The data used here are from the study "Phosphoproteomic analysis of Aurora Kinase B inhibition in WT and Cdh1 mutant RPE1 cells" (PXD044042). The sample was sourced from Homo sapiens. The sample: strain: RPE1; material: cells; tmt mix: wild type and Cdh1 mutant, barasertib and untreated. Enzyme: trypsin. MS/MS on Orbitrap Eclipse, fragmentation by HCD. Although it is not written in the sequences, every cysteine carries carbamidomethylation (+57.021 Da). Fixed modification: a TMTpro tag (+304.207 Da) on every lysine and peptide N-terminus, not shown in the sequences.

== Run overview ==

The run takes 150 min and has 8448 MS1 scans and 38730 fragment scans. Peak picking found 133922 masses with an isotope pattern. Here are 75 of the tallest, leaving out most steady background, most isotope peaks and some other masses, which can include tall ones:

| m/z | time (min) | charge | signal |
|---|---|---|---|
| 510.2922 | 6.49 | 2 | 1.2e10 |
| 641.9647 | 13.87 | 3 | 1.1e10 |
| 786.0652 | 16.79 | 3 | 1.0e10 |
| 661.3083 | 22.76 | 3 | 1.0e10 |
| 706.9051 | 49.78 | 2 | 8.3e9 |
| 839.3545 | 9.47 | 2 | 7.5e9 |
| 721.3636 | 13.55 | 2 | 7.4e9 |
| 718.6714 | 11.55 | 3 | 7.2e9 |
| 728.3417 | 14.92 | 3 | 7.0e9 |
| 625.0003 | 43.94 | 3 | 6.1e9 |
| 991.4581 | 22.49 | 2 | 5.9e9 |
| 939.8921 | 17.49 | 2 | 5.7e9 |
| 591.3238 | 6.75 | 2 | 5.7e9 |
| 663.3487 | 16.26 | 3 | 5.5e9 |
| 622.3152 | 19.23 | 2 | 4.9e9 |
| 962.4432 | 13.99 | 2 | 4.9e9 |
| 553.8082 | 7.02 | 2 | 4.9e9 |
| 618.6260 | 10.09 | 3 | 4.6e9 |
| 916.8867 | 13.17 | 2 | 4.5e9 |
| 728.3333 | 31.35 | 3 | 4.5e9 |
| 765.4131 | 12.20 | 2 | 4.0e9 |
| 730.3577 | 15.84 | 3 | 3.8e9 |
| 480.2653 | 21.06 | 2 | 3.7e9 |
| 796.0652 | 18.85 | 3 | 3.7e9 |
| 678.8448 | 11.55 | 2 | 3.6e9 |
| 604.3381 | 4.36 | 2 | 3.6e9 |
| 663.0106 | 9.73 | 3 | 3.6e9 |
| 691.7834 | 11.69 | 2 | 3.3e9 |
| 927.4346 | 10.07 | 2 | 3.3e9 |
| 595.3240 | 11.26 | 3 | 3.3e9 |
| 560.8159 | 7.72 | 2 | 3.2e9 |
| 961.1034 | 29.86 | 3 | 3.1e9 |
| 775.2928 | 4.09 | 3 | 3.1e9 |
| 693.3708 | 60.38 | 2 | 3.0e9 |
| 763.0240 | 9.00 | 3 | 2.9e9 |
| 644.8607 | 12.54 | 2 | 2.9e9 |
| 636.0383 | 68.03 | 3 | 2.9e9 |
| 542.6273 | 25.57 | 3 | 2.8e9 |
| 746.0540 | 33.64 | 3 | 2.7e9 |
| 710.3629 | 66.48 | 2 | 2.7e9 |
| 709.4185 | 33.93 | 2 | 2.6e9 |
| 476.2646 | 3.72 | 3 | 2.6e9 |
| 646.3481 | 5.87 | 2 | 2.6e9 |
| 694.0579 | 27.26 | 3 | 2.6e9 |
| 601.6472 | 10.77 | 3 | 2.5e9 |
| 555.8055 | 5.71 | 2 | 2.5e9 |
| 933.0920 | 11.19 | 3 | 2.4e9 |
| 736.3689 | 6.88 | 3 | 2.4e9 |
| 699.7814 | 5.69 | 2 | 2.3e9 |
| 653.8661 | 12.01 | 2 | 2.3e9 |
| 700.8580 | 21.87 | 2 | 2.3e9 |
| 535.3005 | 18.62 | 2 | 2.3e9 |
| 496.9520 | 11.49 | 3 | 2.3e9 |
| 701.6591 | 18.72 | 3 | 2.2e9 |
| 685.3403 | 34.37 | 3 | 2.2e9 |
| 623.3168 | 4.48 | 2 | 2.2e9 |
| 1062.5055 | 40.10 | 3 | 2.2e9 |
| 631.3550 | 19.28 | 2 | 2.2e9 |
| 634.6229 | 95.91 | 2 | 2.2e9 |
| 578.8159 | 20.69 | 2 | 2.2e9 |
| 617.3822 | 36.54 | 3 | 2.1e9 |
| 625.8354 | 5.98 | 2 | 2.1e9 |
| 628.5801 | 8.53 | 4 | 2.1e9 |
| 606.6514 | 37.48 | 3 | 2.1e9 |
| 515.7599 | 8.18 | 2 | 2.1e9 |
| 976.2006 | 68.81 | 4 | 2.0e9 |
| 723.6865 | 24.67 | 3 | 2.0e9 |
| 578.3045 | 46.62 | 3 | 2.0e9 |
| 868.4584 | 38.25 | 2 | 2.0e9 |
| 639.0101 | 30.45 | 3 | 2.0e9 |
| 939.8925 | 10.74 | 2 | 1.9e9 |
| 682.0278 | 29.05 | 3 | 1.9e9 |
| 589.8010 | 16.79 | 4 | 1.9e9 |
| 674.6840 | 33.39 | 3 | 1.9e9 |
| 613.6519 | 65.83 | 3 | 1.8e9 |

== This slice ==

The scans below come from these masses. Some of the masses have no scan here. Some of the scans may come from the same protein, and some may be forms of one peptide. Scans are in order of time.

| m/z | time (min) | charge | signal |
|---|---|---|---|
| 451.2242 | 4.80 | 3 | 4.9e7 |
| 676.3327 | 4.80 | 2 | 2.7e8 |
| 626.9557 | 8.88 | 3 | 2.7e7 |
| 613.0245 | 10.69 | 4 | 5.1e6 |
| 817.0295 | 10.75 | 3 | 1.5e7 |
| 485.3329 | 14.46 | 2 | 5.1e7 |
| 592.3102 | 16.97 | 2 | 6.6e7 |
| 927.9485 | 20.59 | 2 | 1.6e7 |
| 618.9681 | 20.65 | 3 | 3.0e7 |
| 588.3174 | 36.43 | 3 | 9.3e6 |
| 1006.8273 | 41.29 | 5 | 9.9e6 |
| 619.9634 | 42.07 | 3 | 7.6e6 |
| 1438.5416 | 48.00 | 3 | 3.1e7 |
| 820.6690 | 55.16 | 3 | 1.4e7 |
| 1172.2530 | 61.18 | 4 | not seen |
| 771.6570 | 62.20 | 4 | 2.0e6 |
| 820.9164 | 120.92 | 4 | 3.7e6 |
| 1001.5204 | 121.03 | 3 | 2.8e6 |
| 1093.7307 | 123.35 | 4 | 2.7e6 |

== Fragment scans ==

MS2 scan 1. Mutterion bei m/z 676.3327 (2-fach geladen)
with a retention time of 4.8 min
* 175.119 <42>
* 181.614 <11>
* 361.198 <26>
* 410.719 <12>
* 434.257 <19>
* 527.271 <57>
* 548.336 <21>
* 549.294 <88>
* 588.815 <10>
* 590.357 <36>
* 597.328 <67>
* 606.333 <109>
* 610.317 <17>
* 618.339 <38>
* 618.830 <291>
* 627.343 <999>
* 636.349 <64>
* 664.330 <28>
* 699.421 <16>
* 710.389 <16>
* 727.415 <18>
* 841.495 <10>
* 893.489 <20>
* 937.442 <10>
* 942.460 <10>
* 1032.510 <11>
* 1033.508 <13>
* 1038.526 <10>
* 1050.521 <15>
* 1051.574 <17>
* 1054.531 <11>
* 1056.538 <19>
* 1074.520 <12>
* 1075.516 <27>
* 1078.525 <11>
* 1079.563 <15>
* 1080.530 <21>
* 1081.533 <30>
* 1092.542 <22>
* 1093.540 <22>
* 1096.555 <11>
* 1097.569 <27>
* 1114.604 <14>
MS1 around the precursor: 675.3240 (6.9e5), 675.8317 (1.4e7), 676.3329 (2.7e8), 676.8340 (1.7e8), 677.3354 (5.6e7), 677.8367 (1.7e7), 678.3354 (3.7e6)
Peptide candidates:
1. ERHPS[Phospho]WR 99%
Protein: Eukaryotic translation initiation factor 4B (EIF4B, P23588)
Peak assignments: 175.12: y1; 361.20: y2; 434.26: b1; 590.36: b2; 727.42: b3; 527.27: y4-H3PO4; 664.33: y5-H3PO4; 410.72: y6-H3PO4++; 710.39: b3-NH3; 893.49: b5-H3PO4; 1079.56: b6-H3PO4; 699.42: a3; 627.34: precursor-H3PO4++

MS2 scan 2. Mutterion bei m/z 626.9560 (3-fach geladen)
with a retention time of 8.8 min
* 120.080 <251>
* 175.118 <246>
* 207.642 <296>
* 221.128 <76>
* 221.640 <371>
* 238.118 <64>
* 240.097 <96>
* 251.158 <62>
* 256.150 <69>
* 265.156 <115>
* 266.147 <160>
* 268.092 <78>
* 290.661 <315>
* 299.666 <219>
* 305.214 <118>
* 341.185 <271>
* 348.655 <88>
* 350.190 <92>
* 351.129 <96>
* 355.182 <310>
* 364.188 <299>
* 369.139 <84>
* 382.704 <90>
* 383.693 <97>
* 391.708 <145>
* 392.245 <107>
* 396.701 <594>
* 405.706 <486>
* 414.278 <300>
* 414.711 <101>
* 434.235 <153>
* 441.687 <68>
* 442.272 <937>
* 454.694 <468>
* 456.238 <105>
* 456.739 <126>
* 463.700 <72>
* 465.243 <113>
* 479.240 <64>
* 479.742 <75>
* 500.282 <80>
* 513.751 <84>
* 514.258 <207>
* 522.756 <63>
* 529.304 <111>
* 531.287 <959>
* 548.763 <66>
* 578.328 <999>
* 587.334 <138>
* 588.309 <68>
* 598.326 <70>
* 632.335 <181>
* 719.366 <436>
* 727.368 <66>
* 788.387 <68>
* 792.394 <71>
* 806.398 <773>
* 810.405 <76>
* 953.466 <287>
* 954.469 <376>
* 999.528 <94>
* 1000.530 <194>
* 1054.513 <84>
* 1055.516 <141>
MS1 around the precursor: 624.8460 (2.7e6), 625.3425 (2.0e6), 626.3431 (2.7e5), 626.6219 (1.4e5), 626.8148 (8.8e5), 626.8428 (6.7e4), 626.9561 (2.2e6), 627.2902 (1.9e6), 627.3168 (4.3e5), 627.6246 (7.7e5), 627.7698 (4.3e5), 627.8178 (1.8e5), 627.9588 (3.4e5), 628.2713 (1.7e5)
Peptide candidates:
1. HSS[Phospho]ETFSSTPSATR 98%
Protein: Insulin receptor substrate 1 (IRS1, P35568)
Peak assignments: 175.12: y1; 434.24: y4; 531.29: y5; 266.15: y5++; 632.34: y6; 719.37: y7; 806.40: y8; 953.47: y9; 1054.51: y10; 442.27: b1; 221.64: b1++; 529.30: b2; 265.16: b2++; 348.66: b3++; 463.70: b5++; 514.26: y5-NH3; 788.39: y8-H2O; 256.15: b2-H2O++; 598.33: b3-H3PO4; 299.67: b3-H3PO4++; 727.37: b4-H3PO4; 364.19: b4-H3PO4++; 414.71: b5-H3PO4++; 454.69: b5-H2O++; 414.28: a1; 120.08: Imm-F; 305.21: whole tag

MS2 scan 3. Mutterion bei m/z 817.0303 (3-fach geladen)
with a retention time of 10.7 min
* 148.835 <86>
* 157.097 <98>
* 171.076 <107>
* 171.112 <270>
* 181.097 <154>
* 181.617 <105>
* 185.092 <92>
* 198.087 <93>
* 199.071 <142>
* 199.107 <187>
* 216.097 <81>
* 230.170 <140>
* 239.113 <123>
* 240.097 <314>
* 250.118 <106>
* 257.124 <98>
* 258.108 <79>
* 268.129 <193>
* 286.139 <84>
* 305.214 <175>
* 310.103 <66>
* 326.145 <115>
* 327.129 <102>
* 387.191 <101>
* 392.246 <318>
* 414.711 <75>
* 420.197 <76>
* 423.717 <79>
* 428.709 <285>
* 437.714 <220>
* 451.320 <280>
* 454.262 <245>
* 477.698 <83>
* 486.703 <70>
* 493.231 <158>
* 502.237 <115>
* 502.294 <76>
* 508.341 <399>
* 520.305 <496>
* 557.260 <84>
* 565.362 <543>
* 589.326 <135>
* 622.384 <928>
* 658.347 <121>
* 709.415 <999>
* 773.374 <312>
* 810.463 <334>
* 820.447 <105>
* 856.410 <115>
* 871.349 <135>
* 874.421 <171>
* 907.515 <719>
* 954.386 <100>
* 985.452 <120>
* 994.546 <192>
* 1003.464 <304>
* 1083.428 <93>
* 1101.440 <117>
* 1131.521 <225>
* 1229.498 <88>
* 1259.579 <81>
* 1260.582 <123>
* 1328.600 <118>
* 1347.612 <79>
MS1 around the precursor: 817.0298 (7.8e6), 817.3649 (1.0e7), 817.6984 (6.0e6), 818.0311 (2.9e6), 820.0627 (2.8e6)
Peptide candidates:
1. SQS[Phospho]S[Phospho]DTEQQSPTSGGGK 85%
2. SQS[Phospho]SDT[Phospho]EQQSPTSGGGK 10%
The fragments leave the site open.
Protein: Eukaryotic translation initiation factor 4B (EIF4B, P23588)
Peak assignments under the best match: 451.32: y1; 508.34: y2; 565.36: y3; 622.38: y4; 709.42: y5; 810.46: y6; 907.52: y7; 454.26: y7++; 994.55: y8; 392.25: b1; 520.31: b2; 502.29: b2-H2O; 589.33: b3-H3PO4; 871.35: b5-H3PO4; 1101.44: b7-H3PO4; 1229.50: b8-H3PO4; 157.10: int(SP-CO); 171.11: int(PT-CO); 181.10: int(PT-H2O); 185.09: int(SP); 198.09: int(QS-H2O); 199.11: int(PT); 216.10: int(QS); 240.10: int(EQ-H2O); 257.12: int(QQ); 258.11: int(EQ); 268.13: int(SPT-H2O); 286.14: int(SPT); 305.21: whole tag

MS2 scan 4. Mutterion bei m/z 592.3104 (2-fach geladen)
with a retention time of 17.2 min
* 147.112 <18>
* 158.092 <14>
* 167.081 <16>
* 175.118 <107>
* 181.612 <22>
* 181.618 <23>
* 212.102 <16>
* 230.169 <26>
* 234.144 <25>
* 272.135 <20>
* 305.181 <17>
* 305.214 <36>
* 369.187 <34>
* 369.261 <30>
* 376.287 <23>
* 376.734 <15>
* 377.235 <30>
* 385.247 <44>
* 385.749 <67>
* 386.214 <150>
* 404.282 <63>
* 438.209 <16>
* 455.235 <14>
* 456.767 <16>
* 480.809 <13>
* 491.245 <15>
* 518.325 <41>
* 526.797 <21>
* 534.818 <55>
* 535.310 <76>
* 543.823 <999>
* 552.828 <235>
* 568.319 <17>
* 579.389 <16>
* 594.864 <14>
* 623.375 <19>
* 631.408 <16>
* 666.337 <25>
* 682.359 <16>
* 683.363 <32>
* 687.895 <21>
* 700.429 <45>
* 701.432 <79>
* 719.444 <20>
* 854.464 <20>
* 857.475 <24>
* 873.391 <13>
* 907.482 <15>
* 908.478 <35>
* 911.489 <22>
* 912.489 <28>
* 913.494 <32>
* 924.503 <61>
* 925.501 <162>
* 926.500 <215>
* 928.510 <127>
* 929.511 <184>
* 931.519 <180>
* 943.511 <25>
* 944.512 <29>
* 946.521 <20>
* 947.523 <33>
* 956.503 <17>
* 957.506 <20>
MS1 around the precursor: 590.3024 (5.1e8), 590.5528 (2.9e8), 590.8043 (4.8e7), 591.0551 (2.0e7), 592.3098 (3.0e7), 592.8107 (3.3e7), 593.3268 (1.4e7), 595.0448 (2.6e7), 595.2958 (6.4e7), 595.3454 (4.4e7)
Peptide candidates:
1. VNLS[Phospho]PNR 90%
Protein: Insulin receptor substrate 1 (IRS1, P35568)
Peak assignments: 175.12: y1; 386.21: y3; 404.28: b1; 518.33: b2; 631.41: b3; 158.09: y1-NH3; 272.14: y2-NH3; 369.19: y3-NH3; 455.24: y4-H3PO4; 568.32: y5-H3PO4; 682.36: y6-H3PO4; 700.43: b4-H3PO4; 376.29: a1; 305.21: whole tag

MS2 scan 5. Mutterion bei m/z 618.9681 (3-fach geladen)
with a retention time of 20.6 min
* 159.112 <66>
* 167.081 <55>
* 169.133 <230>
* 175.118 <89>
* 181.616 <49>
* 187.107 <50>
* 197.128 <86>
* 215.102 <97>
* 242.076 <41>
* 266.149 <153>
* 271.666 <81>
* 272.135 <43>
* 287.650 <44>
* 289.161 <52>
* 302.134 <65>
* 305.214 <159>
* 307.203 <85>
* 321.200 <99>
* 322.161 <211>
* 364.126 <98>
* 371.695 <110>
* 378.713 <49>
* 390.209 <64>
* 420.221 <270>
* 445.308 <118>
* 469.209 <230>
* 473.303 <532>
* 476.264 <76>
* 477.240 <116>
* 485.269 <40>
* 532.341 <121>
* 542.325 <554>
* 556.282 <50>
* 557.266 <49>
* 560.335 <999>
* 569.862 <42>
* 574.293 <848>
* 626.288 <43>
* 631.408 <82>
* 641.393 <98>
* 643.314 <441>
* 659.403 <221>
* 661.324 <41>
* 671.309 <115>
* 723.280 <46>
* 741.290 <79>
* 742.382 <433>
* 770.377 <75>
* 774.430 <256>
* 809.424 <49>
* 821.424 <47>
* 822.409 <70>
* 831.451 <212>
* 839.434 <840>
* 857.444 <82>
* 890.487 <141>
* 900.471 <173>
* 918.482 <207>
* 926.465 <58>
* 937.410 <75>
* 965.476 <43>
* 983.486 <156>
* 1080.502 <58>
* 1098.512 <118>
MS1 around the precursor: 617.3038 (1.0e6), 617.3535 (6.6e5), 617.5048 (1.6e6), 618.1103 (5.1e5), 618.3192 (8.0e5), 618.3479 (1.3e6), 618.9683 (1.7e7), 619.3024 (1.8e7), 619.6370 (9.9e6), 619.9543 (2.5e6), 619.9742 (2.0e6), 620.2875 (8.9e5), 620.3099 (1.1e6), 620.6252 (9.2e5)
Peptide candidates:
1. PASVDGSPVS[Phospho]PSTNR 99%
Protein: Insulin receptor substrate 1 (IRS1, P35568)
Peak assignments: 175.12: y1; 289.16: y2; 390.21: y3; 477.24: y4; 574.29: y5; 287.65: y5++; 741.29: y6; 937.41: y8; 469.21: y8++; 473.30: b2; 560.34: b3; 659.40: b4; 774.43: b5; 831.45: b6; 918.48: b7; 272.14: y2-NH3; 556.28: y5-H2O; 557.27: y5-NH3; 643.31: y6-H3PO4; 723.28: y6-H2O; 322.16: y6-H3PO4++; 742.38: y7-H3PO4; 371.70: y7-H3PO4++; 839.43: y8-H3PO4; 420.22: y8-H3PO4++; 926.47: y9-H3PO4; 983.49: y10-H3PO4; 1098.51: y11-H3PO4; 542.33: b3-H2O; 641.39: b4-H2O; 900.47: b7-H2O; 445.31: a2; 532.34: a3; 631.41: a4; 890.49: a7; 159.11: int(SV-CO); 169.13: int(PV-CO); 187.11: int(SV); 197.13: int(PV); 215.10: int(VD); 302.13: int(SVD); 364.13: int(PVS[Phospho]); 305.21: whole tag

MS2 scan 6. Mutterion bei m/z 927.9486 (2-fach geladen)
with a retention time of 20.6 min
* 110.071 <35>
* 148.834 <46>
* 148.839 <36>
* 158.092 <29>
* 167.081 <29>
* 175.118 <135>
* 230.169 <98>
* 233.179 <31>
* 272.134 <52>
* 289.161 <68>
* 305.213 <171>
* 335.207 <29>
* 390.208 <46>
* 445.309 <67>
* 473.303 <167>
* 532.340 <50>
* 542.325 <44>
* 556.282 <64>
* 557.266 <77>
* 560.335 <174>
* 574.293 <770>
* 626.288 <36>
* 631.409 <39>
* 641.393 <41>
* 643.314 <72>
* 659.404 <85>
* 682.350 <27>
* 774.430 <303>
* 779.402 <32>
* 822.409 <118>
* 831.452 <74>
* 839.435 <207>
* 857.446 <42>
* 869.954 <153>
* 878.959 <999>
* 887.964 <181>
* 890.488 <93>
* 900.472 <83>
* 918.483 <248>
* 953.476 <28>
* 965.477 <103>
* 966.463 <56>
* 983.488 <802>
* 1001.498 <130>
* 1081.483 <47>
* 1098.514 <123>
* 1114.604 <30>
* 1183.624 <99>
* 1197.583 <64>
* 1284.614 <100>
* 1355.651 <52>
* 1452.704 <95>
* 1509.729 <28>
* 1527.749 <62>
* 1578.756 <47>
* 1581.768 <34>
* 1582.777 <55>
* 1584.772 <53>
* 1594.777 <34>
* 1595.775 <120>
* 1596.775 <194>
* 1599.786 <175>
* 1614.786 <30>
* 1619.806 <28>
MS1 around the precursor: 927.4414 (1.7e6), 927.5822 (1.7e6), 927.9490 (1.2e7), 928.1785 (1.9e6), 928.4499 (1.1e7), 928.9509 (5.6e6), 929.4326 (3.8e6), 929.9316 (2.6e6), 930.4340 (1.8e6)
The same neutral mass as scan 5, in a different charge state and at about the same time. Shared peaks include scan 5's b4, b5, b6, b7, y1, y2, y3 and y5.
Peptide candidates:
1. PASVDGSPVS[Phospho]PSTNR 99%
Protein: Insulin receptor substrate 1 (IRS1, P35568)
Peak assignments: 175.12: y1; 289.16: y2; 390.21: y3; 574.29: y5; 473.30: b2; 560.34: b3; 659.40: b4; 774.43: b5; 831.45: b6; 918.48: b7; 1114.60: b9; 158.09: y1-NH3; 272.13: y2-NH3; 556.28: y5-H2O; 557.27: y5-NH3; 643.31: y6-H3PO4; 839.44: y8-H3PO4; 983.49: y10-H3PO4; 1098.51: y11-H3PO4; 1197.58: y12-H3PO4; 1284.61: y13-H3PO4; 1355.65: y14-H3PO4; 542.33: b3-H2O; 641.39: b4-H2O; 900.47: b7-H2O; 1183.62: b10-H3PO4; 445.31: a2; 532.34: a3; 631.41: a4; 890.49: a7; 878.96: precursor-H3PO4++; 305.21: whole tag

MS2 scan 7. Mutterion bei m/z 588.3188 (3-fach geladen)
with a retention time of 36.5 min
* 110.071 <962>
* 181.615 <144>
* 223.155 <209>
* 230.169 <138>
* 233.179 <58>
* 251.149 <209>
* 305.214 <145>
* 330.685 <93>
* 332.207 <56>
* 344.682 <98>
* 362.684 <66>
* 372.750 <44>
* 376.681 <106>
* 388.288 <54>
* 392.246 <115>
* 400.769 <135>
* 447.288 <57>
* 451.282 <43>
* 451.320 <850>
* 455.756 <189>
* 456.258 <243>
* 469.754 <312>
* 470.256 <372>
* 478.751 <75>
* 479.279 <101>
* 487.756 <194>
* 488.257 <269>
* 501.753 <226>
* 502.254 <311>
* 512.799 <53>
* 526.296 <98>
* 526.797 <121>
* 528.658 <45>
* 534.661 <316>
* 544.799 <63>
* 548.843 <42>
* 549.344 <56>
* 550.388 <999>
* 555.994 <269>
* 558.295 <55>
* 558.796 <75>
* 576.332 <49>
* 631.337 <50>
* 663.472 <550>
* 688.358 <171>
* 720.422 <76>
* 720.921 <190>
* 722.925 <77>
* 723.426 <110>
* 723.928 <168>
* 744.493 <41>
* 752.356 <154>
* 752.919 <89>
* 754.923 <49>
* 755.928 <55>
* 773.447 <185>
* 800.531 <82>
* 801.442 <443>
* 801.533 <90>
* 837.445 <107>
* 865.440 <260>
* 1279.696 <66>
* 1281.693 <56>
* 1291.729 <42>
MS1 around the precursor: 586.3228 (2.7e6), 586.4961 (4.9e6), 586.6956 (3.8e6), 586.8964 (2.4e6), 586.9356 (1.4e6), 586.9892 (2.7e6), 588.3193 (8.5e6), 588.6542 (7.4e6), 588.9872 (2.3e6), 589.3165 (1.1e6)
Peptide candidates:
1. SSM[Oxidation]S[Phospho]GLHLVK 95%
2. SS[Phospho]M[Oxidation]SGLHLVK 5%
The fragments leave the site open.
Protein: Acetyl-CoA carboxylase 1 (ACACA, Q13085)
Peak assignments under the best match: 451.32: y1; 550.39: y2; 663.47: y3; 800.53: y4; 400.77: y4++; 392.25: b1; 479.28: b2; 752.36: b5-H3PO4; 865.44: b6-H3PO4; 501.75: b7-H3PO4++; 558.30: b8-H3PO4++; 451.28: a2; 223.16: int(LH-CO); 251.15: int(LH); 110.07: Imm-H; 305.21: whole tag; 558.80: b8-H3PO4++ isotope

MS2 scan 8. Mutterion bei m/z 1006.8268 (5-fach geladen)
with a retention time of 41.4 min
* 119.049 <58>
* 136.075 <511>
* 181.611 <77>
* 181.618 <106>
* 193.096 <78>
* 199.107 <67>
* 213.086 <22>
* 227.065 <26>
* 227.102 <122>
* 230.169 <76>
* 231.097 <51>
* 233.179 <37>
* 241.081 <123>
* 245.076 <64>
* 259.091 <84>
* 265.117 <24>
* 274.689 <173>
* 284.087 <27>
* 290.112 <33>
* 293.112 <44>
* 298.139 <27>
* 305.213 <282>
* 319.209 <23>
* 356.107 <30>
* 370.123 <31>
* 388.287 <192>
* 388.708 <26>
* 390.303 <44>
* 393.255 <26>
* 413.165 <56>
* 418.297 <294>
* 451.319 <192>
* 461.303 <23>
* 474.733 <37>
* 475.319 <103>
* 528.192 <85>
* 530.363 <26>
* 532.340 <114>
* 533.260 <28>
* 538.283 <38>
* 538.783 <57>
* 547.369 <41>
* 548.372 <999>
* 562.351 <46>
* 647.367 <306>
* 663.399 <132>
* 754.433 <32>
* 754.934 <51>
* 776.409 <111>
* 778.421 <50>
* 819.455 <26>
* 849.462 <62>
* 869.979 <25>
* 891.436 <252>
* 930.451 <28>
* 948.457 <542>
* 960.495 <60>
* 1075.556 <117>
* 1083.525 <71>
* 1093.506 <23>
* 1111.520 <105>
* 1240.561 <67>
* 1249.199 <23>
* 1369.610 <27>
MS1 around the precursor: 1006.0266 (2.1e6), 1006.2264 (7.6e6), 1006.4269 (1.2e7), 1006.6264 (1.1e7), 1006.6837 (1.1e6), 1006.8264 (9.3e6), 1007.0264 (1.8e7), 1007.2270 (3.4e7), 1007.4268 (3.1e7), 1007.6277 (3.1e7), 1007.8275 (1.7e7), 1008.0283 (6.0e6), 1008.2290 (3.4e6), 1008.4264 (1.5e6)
Peptide candidates: no confident match

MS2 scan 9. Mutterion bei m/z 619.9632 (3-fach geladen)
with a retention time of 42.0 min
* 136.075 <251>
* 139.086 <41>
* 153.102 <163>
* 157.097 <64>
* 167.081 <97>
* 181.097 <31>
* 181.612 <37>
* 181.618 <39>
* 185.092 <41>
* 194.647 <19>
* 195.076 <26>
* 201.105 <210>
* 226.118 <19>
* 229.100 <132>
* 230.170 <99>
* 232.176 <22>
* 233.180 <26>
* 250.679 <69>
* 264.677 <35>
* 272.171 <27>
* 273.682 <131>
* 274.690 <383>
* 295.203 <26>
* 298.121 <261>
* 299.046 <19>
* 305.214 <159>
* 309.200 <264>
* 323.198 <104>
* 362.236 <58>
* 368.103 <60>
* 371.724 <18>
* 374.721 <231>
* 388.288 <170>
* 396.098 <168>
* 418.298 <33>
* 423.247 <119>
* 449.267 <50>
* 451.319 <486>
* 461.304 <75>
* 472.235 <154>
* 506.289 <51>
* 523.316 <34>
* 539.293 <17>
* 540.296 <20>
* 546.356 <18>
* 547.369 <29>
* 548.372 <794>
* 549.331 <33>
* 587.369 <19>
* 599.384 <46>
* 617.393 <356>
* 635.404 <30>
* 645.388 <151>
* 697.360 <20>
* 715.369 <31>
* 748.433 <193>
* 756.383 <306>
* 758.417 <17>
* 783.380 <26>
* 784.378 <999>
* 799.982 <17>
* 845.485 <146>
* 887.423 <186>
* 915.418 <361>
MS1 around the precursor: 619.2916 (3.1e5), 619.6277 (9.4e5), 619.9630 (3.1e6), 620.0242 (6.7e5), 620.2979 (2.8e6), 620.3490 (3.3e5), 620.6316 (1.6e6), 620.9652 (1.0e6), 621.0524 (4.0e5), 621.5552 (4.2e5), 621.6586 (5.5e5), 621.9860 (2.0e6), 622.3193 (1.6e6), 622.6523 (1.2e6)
Peptide candidates:
1. GSGDYMPMS[Phospho]PK 99%
Protein: Insulin receptor substrate 1 (IRS1, P35568)
Peak assignments: 451.32: y1; 548.37: y2; 274.69: y2++; 715.37: y3; 472.24: y5++; 362.24: b1; 449.27: b2; 506.29: b3; 784.38: b5; 915.42: b6; 617.39: y3-H3PO4; 697.36: y3-H2O; 309.20: y3-H3PO4++; 748.43: y4-H3PO4; 374.72: y4-H3PO4++; 845.49: y5-H3PO4; 423.25: y5-H3PO4++; 756.38: a5; 887.42: a6; 201.11: int(MP-CO); 229.10: int(MP); 299.05: int(MS[Phospho]); 396.10: int(PMS[Phospho]); 136.08: Imm-Y; 305.21: whole tag

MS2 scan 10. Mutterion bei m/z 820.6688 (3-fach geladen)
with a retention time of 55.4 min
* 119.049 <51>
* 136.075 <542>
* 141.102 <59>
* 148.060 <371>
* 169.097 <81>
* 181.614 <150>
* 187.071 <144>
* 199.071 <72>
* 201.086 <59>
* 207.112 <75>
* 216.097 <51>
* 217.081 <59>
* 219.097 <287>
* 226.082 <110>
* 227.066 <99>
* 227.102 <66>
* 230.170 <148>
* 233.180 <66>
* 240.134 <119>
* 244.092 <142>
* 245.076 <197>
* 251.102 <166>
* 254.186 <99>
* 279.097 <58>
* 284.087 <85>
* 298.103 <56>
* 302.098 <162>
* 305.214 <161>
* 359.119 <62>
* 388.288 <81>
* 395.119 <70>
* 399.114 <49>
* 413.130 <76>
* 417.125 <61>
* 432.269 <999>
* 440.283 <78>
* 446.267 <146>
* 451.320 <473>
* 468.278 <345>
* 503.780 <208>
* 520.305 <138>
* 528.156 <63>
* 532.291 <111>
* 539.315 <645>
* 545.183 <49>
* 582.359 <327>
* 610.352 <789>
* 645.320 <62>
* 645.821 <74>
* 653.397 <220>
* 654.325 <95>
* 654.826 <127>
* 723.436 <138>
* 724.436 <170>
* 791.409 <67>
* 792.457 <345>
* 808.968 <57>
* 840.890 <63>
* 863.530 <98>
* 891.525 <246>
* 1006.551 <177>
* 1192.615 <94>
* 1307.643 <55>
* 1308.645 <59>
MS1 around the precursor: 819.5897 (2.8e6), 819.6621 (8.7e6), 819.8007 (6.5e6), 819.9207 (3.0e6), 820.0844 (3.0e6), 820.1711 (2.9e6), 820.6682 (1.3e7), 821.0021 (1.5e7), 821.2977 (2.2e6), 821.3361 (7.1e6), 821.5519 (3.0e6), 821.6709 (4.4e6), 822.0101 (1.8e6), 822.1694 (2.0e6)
Peptide candidates:
1. YAALS[Phospho]VDGEDENEGEDYAE 99%
Protein: Eukaryotic translation initiation factor 4B (EIF4B, P23588)
Peak assignments: 148.06: y1; 219.10: y2; 468.28: b1; 539.32: b2; 610.35: b3; 723.44: b4; 201.09: y2-H2O; 792.46: b5-H3PO4; 891.53: b6-H3PO4; 1006.55: b7-H3PO4; 1192.62: b9-H3PO4; 1307.64: b10-H3PO4; 440.28: a1; 582.36: a3; 187.07: int(GE); 216.10: int(EN-CO); 217.08: int(ED-CO); 226.08: int(EN-H2O); 227.07: int(ED-H2O); 244.09: int(EN); 245.08: int(ED); 251.10: int(DY-CO); 279.10: int(DY); 284.09: int(DGE-H2O); 302.10: int(DGE); 359.12: int(DEN); 417.13: int(DGED); 136.08: Imm-Y; 305.21: whole tag; 1308.65: b10-H3PO4 isotope

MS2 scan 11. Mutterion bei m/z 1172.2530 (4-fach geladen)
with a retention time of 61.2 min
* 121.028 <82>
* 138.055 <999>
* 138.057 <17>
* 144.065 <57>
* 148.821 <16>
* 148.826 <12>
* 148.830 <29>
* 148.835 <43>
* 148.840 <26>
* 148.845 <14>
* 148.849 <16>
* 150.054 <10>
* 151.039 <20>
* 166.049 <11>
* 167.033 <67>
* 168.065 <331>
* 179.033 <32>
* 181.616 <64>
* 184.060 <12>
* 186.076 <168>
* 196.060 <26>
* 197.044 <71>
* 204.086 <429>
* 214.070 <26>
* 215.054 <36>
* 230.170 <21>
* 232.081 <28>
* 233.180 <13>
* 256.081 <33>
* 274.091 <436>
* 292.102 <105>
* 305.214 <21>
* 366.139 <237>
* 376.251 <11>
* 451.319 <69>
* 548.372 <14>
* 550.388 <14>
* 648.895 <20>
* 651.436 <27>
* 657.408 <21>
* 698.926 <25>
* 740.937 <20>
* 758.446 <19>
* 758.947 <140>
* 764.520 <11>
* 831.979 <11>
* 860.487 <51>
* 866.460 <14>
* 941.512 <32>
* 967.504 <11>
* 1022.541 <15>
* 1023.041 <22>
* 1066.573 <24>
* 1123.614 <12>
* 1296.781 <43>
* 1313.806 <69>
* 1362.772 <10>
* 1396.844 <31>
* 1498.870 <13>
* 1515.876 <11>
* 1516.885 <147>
Peptide candidates: unassigned

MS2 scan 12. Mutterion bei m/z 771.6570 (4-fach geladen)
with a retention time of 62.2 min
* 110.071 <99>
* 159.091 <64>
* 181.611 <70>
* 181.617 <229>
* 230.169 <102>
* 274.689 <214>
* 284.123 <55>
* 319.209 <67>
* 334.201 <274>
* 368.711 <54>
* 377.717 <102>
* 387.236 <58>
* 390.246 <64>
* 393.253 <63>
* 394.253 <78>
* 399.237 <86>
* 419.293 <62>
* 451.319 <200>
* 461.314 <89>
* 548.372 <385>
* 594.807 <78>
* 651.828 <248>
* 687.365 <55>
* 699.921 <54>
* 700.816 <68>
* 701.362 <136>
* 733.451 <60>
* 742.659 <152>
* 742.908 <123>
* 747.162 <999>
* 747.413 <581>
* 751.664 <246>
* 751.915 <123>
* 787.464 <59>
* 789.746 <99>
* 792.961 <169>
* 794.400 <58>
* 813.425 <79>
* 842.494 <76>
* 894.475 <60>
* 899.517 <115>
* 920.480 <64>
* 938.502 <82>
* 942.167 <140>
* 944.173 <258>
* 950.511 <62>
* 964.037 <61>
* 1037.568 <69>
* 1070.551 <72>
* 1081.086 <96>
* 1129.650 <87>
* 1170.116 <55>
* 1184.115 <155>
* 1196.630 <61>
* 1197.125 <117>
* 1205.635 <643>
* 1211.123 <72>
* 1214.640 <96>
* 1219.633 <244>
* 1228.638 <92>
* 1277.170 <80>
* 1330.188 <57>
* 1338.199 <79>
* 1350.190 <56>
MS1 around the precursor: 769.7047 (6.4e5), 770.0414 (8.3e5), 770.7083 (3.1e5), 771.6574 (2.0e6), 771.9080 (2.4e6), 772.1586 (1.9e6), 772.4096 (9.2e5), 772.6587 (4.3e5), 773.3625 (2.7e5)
Peptide candidates:
1. RHS[Phospho]SASFENVWLRPGELGGAPK 95%
2. RHSS[Phospho]ASFENVWLRPGELGGAPK 5%
The fragments leave the site open.
Protein: Insulin receptor substrate 1 (IRS1, P35568)
Peak assignments under the best match: 451.32: y1; 548.37: y2; 274.69: y2++; 733.45: y5; 1129.65: y9; 699.92: y11++; 792.96: y12++; 842.49: y13++; 899.52: y14++; 964.04: y15++; 1037.57: y16++; 1081.09: y17++; 461.31: b1; 700.82: b9++; 334.20: b3-H3PO4++; 377.72: b4-H3PO4++; 594.81: b8-H3PO4++; 651.83: b9-H3PO4++; 701.36: b10-H3PO4++; 794.40: b11-H3PO4++; 1070.55: b16-H3PO4++; 1184.12: b19-H3PO4++; 1219.63: b20-H3PO4++; 747.16: precursor-H3PO4++++; 284.12: int(PGE); 399.24: int(VWL); 110.07: Imm-H; 159.09: Imm-W; 747.41: precursor-H3PO4++++ isotope

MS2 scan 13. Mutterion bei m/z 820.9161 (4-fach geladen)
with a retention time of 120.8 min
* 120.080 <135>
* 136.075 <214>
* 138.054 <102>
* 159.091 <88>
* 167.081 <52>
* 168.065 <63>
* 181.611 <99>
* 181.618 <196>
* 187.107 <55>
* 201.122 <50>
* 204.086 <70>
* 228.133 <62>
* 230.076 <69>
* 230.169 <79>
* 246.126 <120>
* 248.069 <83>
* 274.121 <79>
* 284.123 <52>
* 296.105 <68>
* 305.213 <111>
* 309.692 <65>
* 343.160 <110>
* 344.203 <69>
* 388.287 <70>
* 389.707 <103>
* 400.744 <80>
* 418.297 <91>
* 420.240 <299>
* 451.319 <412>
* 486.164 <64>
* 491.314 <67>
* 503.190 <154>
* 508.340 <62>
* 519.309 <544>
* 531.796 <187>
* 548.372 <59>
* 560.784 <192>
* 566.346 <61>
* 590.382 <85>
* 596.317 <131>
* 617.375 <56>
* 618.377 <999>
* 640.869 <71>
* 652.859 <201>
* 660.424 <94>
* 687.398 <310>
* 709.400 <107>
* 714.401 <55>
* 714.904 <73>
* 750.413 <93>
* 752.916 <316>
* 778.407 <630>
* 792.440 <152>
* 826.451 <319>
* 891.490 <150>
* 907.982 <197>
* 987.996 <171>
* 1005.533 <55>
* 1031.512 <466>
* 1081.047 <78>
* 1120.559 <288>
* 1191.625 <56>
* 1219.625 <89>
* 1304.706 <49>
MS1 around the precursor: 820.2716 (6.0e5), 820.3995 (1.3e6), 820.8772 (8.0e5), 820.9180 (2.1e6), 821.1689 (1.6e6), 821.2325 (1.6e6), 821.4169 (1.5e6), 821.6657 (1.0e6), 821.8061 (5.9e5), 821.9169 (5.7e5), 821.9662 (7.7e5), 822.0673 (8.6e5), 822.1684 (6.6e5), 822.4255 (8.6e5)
Peptide candidates:
1. DVVCLNDVSCYFSLLEGGRPEDK 99%
Protein: Diacylglycerol kinase alpha (DGKA, P23743)
Peak assignments: 451.32: y1; 566.35: y2; 792.44: y4; 531.80: y7++; 1191.63: y8; 596.32: y8++; 1304.71: y9; 652.86: y9++; 709.40: y10++; 752.92: y11++; 826.45: y12++; 907.98: y13++; 988.00: y14++; 1031.51: y15++; 1081.05: y16++; 420.24: b1; 519.31: b2; 618.38: b3; 778.41: b4; 891.49: b5; 1005.53: b6; 1120.56: b7; 1219.63: b8; 491.31: a2; 590.38: a3; 750.41: a4; 187.11: int(VS); 201.12: int(SL); 228.13: int(LN); 230.08: int(ND); 246.13: int(CL-CO); 248.07: int(SC); 274.12: int(CL); 343.16: int(LND); 503.19: int(CLND); 120.08: Imm-F; 136.08: Imm-Y; 305.21: whole tag

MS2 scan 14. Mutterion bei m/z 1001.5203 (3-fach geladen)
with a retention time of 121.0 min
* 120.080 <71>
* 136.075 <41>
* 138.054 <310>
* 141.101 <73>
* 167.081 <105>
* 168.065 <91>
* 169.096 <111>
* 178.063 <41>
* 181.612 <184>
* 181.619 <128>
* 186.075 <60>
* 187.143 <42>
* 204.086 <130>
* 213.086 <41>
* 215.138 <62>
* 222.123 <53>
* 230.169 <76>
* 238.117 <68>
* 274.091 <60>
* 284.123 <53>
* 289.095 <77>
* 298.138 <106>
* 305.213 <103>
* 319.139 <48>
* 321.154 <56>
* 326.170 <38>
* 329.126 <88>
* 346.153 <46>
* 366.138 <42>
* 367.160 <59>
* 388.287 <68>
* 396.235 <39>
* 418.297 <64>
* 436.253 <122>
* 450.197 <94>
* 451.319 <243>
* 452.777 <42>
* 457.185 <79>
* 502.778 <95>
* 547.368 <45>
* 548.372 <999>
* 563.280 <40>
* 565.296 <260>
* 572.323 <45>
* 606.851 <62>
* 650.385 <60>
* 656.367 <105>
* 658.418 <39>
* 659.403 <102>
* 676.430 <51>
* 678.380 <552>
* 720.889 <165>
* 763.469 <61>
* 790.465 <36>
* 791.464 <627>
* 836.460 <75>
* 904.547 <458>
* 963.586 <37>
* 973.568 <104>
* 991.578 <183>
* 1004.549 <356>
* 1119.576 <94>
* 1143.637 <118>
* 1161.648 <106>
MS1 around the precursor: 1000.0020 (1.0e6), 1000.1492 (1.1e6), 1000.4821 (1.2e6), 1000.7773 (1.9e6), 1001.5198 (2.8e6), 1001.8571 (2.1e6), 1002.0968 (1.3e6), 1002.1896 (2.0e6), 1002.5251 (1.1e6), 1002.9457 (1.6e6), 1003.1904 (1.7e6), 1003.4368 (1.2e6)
Peptide candidates:
1. MELILSTS[Phospho]PAELTLDPACQPK 85%
2. MELILST[Phospho]SPAELTLDPACQPK 10%
The fragments leave the site open.
Protein: N-alpha-acetyltransferase 80 (NAA80, Q93015)
Peak assignments under the best match: 451.32: y1; 548.37: y2; 676.43: y3; 836.46: y4; 1004.55: y6; 502.78: y6++; 1119.58: y7; 436.25: b1; 565.30: b2; 678.38: b3; 791.46: b4; 904.55: b5; 991.58: b6; 658.42: y3-H2O; 659.40: y3-NH3; 973.57: b6-H2O; 1161.65: b8-H3PO4; 650.39: a3; 763.47: a4; 963.59: a6; 141.10: int(PA-CO); 169.10: int(PA); 187.14: int(LT-CO); 213.09: int(DP); 215.14: int(LT); 284.12: int(DPA); 289.10: int(CQ); 298.14: int(PAE); 326.17: int(LDP); 329.13: int(PAC); 457.19: int(PACQ); 305.21: whole tag

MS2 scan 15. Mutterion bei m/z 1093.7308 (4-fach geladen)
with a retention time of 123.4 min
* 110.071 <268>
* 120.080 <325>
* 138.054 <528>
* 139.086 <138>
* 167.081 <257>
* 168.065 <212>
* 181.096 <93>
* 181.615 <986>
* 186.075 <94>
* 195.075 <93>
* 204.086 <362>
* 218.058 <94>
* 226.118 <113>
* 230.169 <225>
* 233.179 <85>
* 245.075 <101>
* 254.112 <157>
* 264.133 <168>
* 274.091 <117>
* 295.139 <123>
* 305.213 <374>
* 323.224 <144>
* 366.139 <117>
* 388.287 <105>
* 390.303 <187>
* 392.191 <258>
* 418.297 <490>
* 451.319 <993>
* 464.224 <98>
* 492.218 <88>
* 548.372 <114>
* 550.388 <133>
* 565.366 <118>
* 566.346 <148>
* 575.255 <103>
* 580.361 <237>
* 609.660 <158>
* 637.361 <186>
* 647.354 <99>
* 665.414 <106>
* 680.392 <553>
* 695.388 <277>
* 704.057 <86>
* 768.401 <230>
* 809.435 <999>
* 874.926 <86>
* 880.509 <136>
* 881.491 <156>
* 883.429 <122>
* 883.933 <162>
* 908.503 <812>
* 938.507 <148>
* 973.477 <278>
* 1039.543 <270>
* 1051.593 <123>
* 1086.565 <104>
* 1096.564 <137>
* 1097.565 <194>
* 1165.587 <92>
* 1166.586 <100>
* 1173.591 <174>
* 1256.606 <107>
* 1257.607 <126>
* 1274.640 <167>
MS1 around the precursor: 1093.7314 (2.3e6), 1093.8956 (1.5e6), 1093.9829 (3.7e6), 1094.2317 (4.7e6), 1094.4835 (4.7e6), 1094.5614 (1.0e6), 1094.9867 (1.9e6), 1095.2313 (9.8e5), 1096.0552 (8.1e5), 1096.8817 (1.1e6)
Peptide candidates:
1. IFDEVMGCFSDS[Phospho]PPQS[Phospho]PTFPEAGHTSLYDEDK 50%
2. IFDEVMGCFS[Phospho]DS[Phospho]PPQSPTFPEAGHTSLYDEDK 15%
3. IFDEVMGCFS[Phospho]DSPPQS[Phospho]PTFPEAGHTSLYDEDK 15%
4. IFDEVMGCFSDS[Phospho]PPQSPT[Phospho]FPEAGHTSLYDEDK 5%
The fragments leave the site open.
Protein: Acetyl-CoA carboxylase 1 (ACACA, Q13085)
Peak assignments under the best match: 451.32: y1; 566.35: y2; 695.39: y3; 973.48: y5; 1086.57: y6; 1173.59: y7; 1274.64: y8; 883.43: y13++; 418.30: b1; 565.37: b2; 680.39: b3; 809.44: b4; 908.50: b5; 1039.54: b6; 1096.56: b7; 1257.61: y8-NH3; 390.30: a1; 880.51: a5; 218.06: int(GC); 226.12: int(PQ); 245.08: int(DE); 492.22: int(PEAGH); 110.07: Imm-H; 120.08: Imm-F; 305.21: whole tag; 883.93: y13++ isotope

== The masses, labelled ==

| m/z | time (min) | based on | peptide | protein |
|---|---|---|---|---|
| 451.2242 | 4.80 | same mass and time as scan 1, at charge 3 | ERHPS[Phospho]WR | EIF4B |
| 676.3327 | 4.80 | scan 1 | ERHPS[Phospho]WR | EIF4B |
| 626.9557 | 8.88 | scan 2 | HSS[Phospho]ETFSSTPSATR | IRS1 |
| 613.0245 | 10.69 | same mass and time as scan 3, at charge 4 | SQS[Phospho]S[Phospho]DTEQQSPTSGGGK (site uncertain) | EIF4B |
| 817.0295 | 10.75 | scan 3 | SQS[Phospho]S[Phospho]DTEQQSPTSGGGK (site uncertain) | EIF4B |
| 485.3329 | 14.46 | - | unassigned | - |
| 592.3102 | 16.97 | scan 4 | VNLS[Phospho]PNR | IRS1 |
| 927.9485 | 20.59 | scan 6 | PASVDGSPVS[Phospho]PSTNR | IRS1 |
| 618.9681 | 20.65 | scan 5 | PASVDGSPVS[Phospho]PSTNR | IRS1 |
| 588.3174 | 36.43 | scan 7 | SSM[Oxidation]S[Phospho]GLHLVK (site uncertain) | ACACA |
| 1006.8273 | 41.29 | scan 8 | unassigned | - |
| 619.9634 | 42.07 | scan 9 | GSGDYMPMS[Phospho]PK | IRS1 |
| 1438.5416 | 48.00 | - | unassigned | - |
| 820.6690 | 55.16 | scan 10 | YAALS[Phospho]VDGEDENEGEDYAE | EIF4B |
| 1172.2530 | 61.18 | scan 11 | unassigned | - |
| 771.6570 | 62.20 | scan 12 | RHS[Phospho]SASFENVWLRPGELGGAPK (site uncertain) | IRS1 |
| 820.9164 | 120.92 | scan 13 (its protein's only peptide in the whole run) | DVVCLNDVSCYFSLLEGGRPEDK | DGKA (rests on one peptide) |
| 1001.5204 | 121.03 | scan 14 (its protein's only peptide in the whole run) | MELILSTS[Phospho]PAELTLDPACQPK (site uncertain) | NAA80 (rests on one peptide) |
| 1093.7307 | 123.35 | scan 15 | IFDEVMGCFSDS[Phospho]PPQS[Phospho]PTFPEAGHTSLYDEDK (site uncertain) | ACACA |

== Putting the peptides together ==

- Scans 1, 3 and 10: 3 peptides of Eukaryotic translation initiation factor 4B (EIF4B, P23588). These scans cover residues 402-408, 495-511 and 593-611 of its 611 residues.
- Scans 2, 4, 5, 6, 9 and 12: 5 peptides of Insulin receptor substrate 1 (IRS1, P35568). These scans cover residues 339-353, 628-638, 1075-1081, 1099-1112 and 1140-1161 of its 1242 residues.
- Scans 7 and 15: 2 peptides of Acetyl-CoA carboxylase 1 (ACACA, Q13085). These scans cover residues 77-86 and 1248-1279 of its 2346 residues.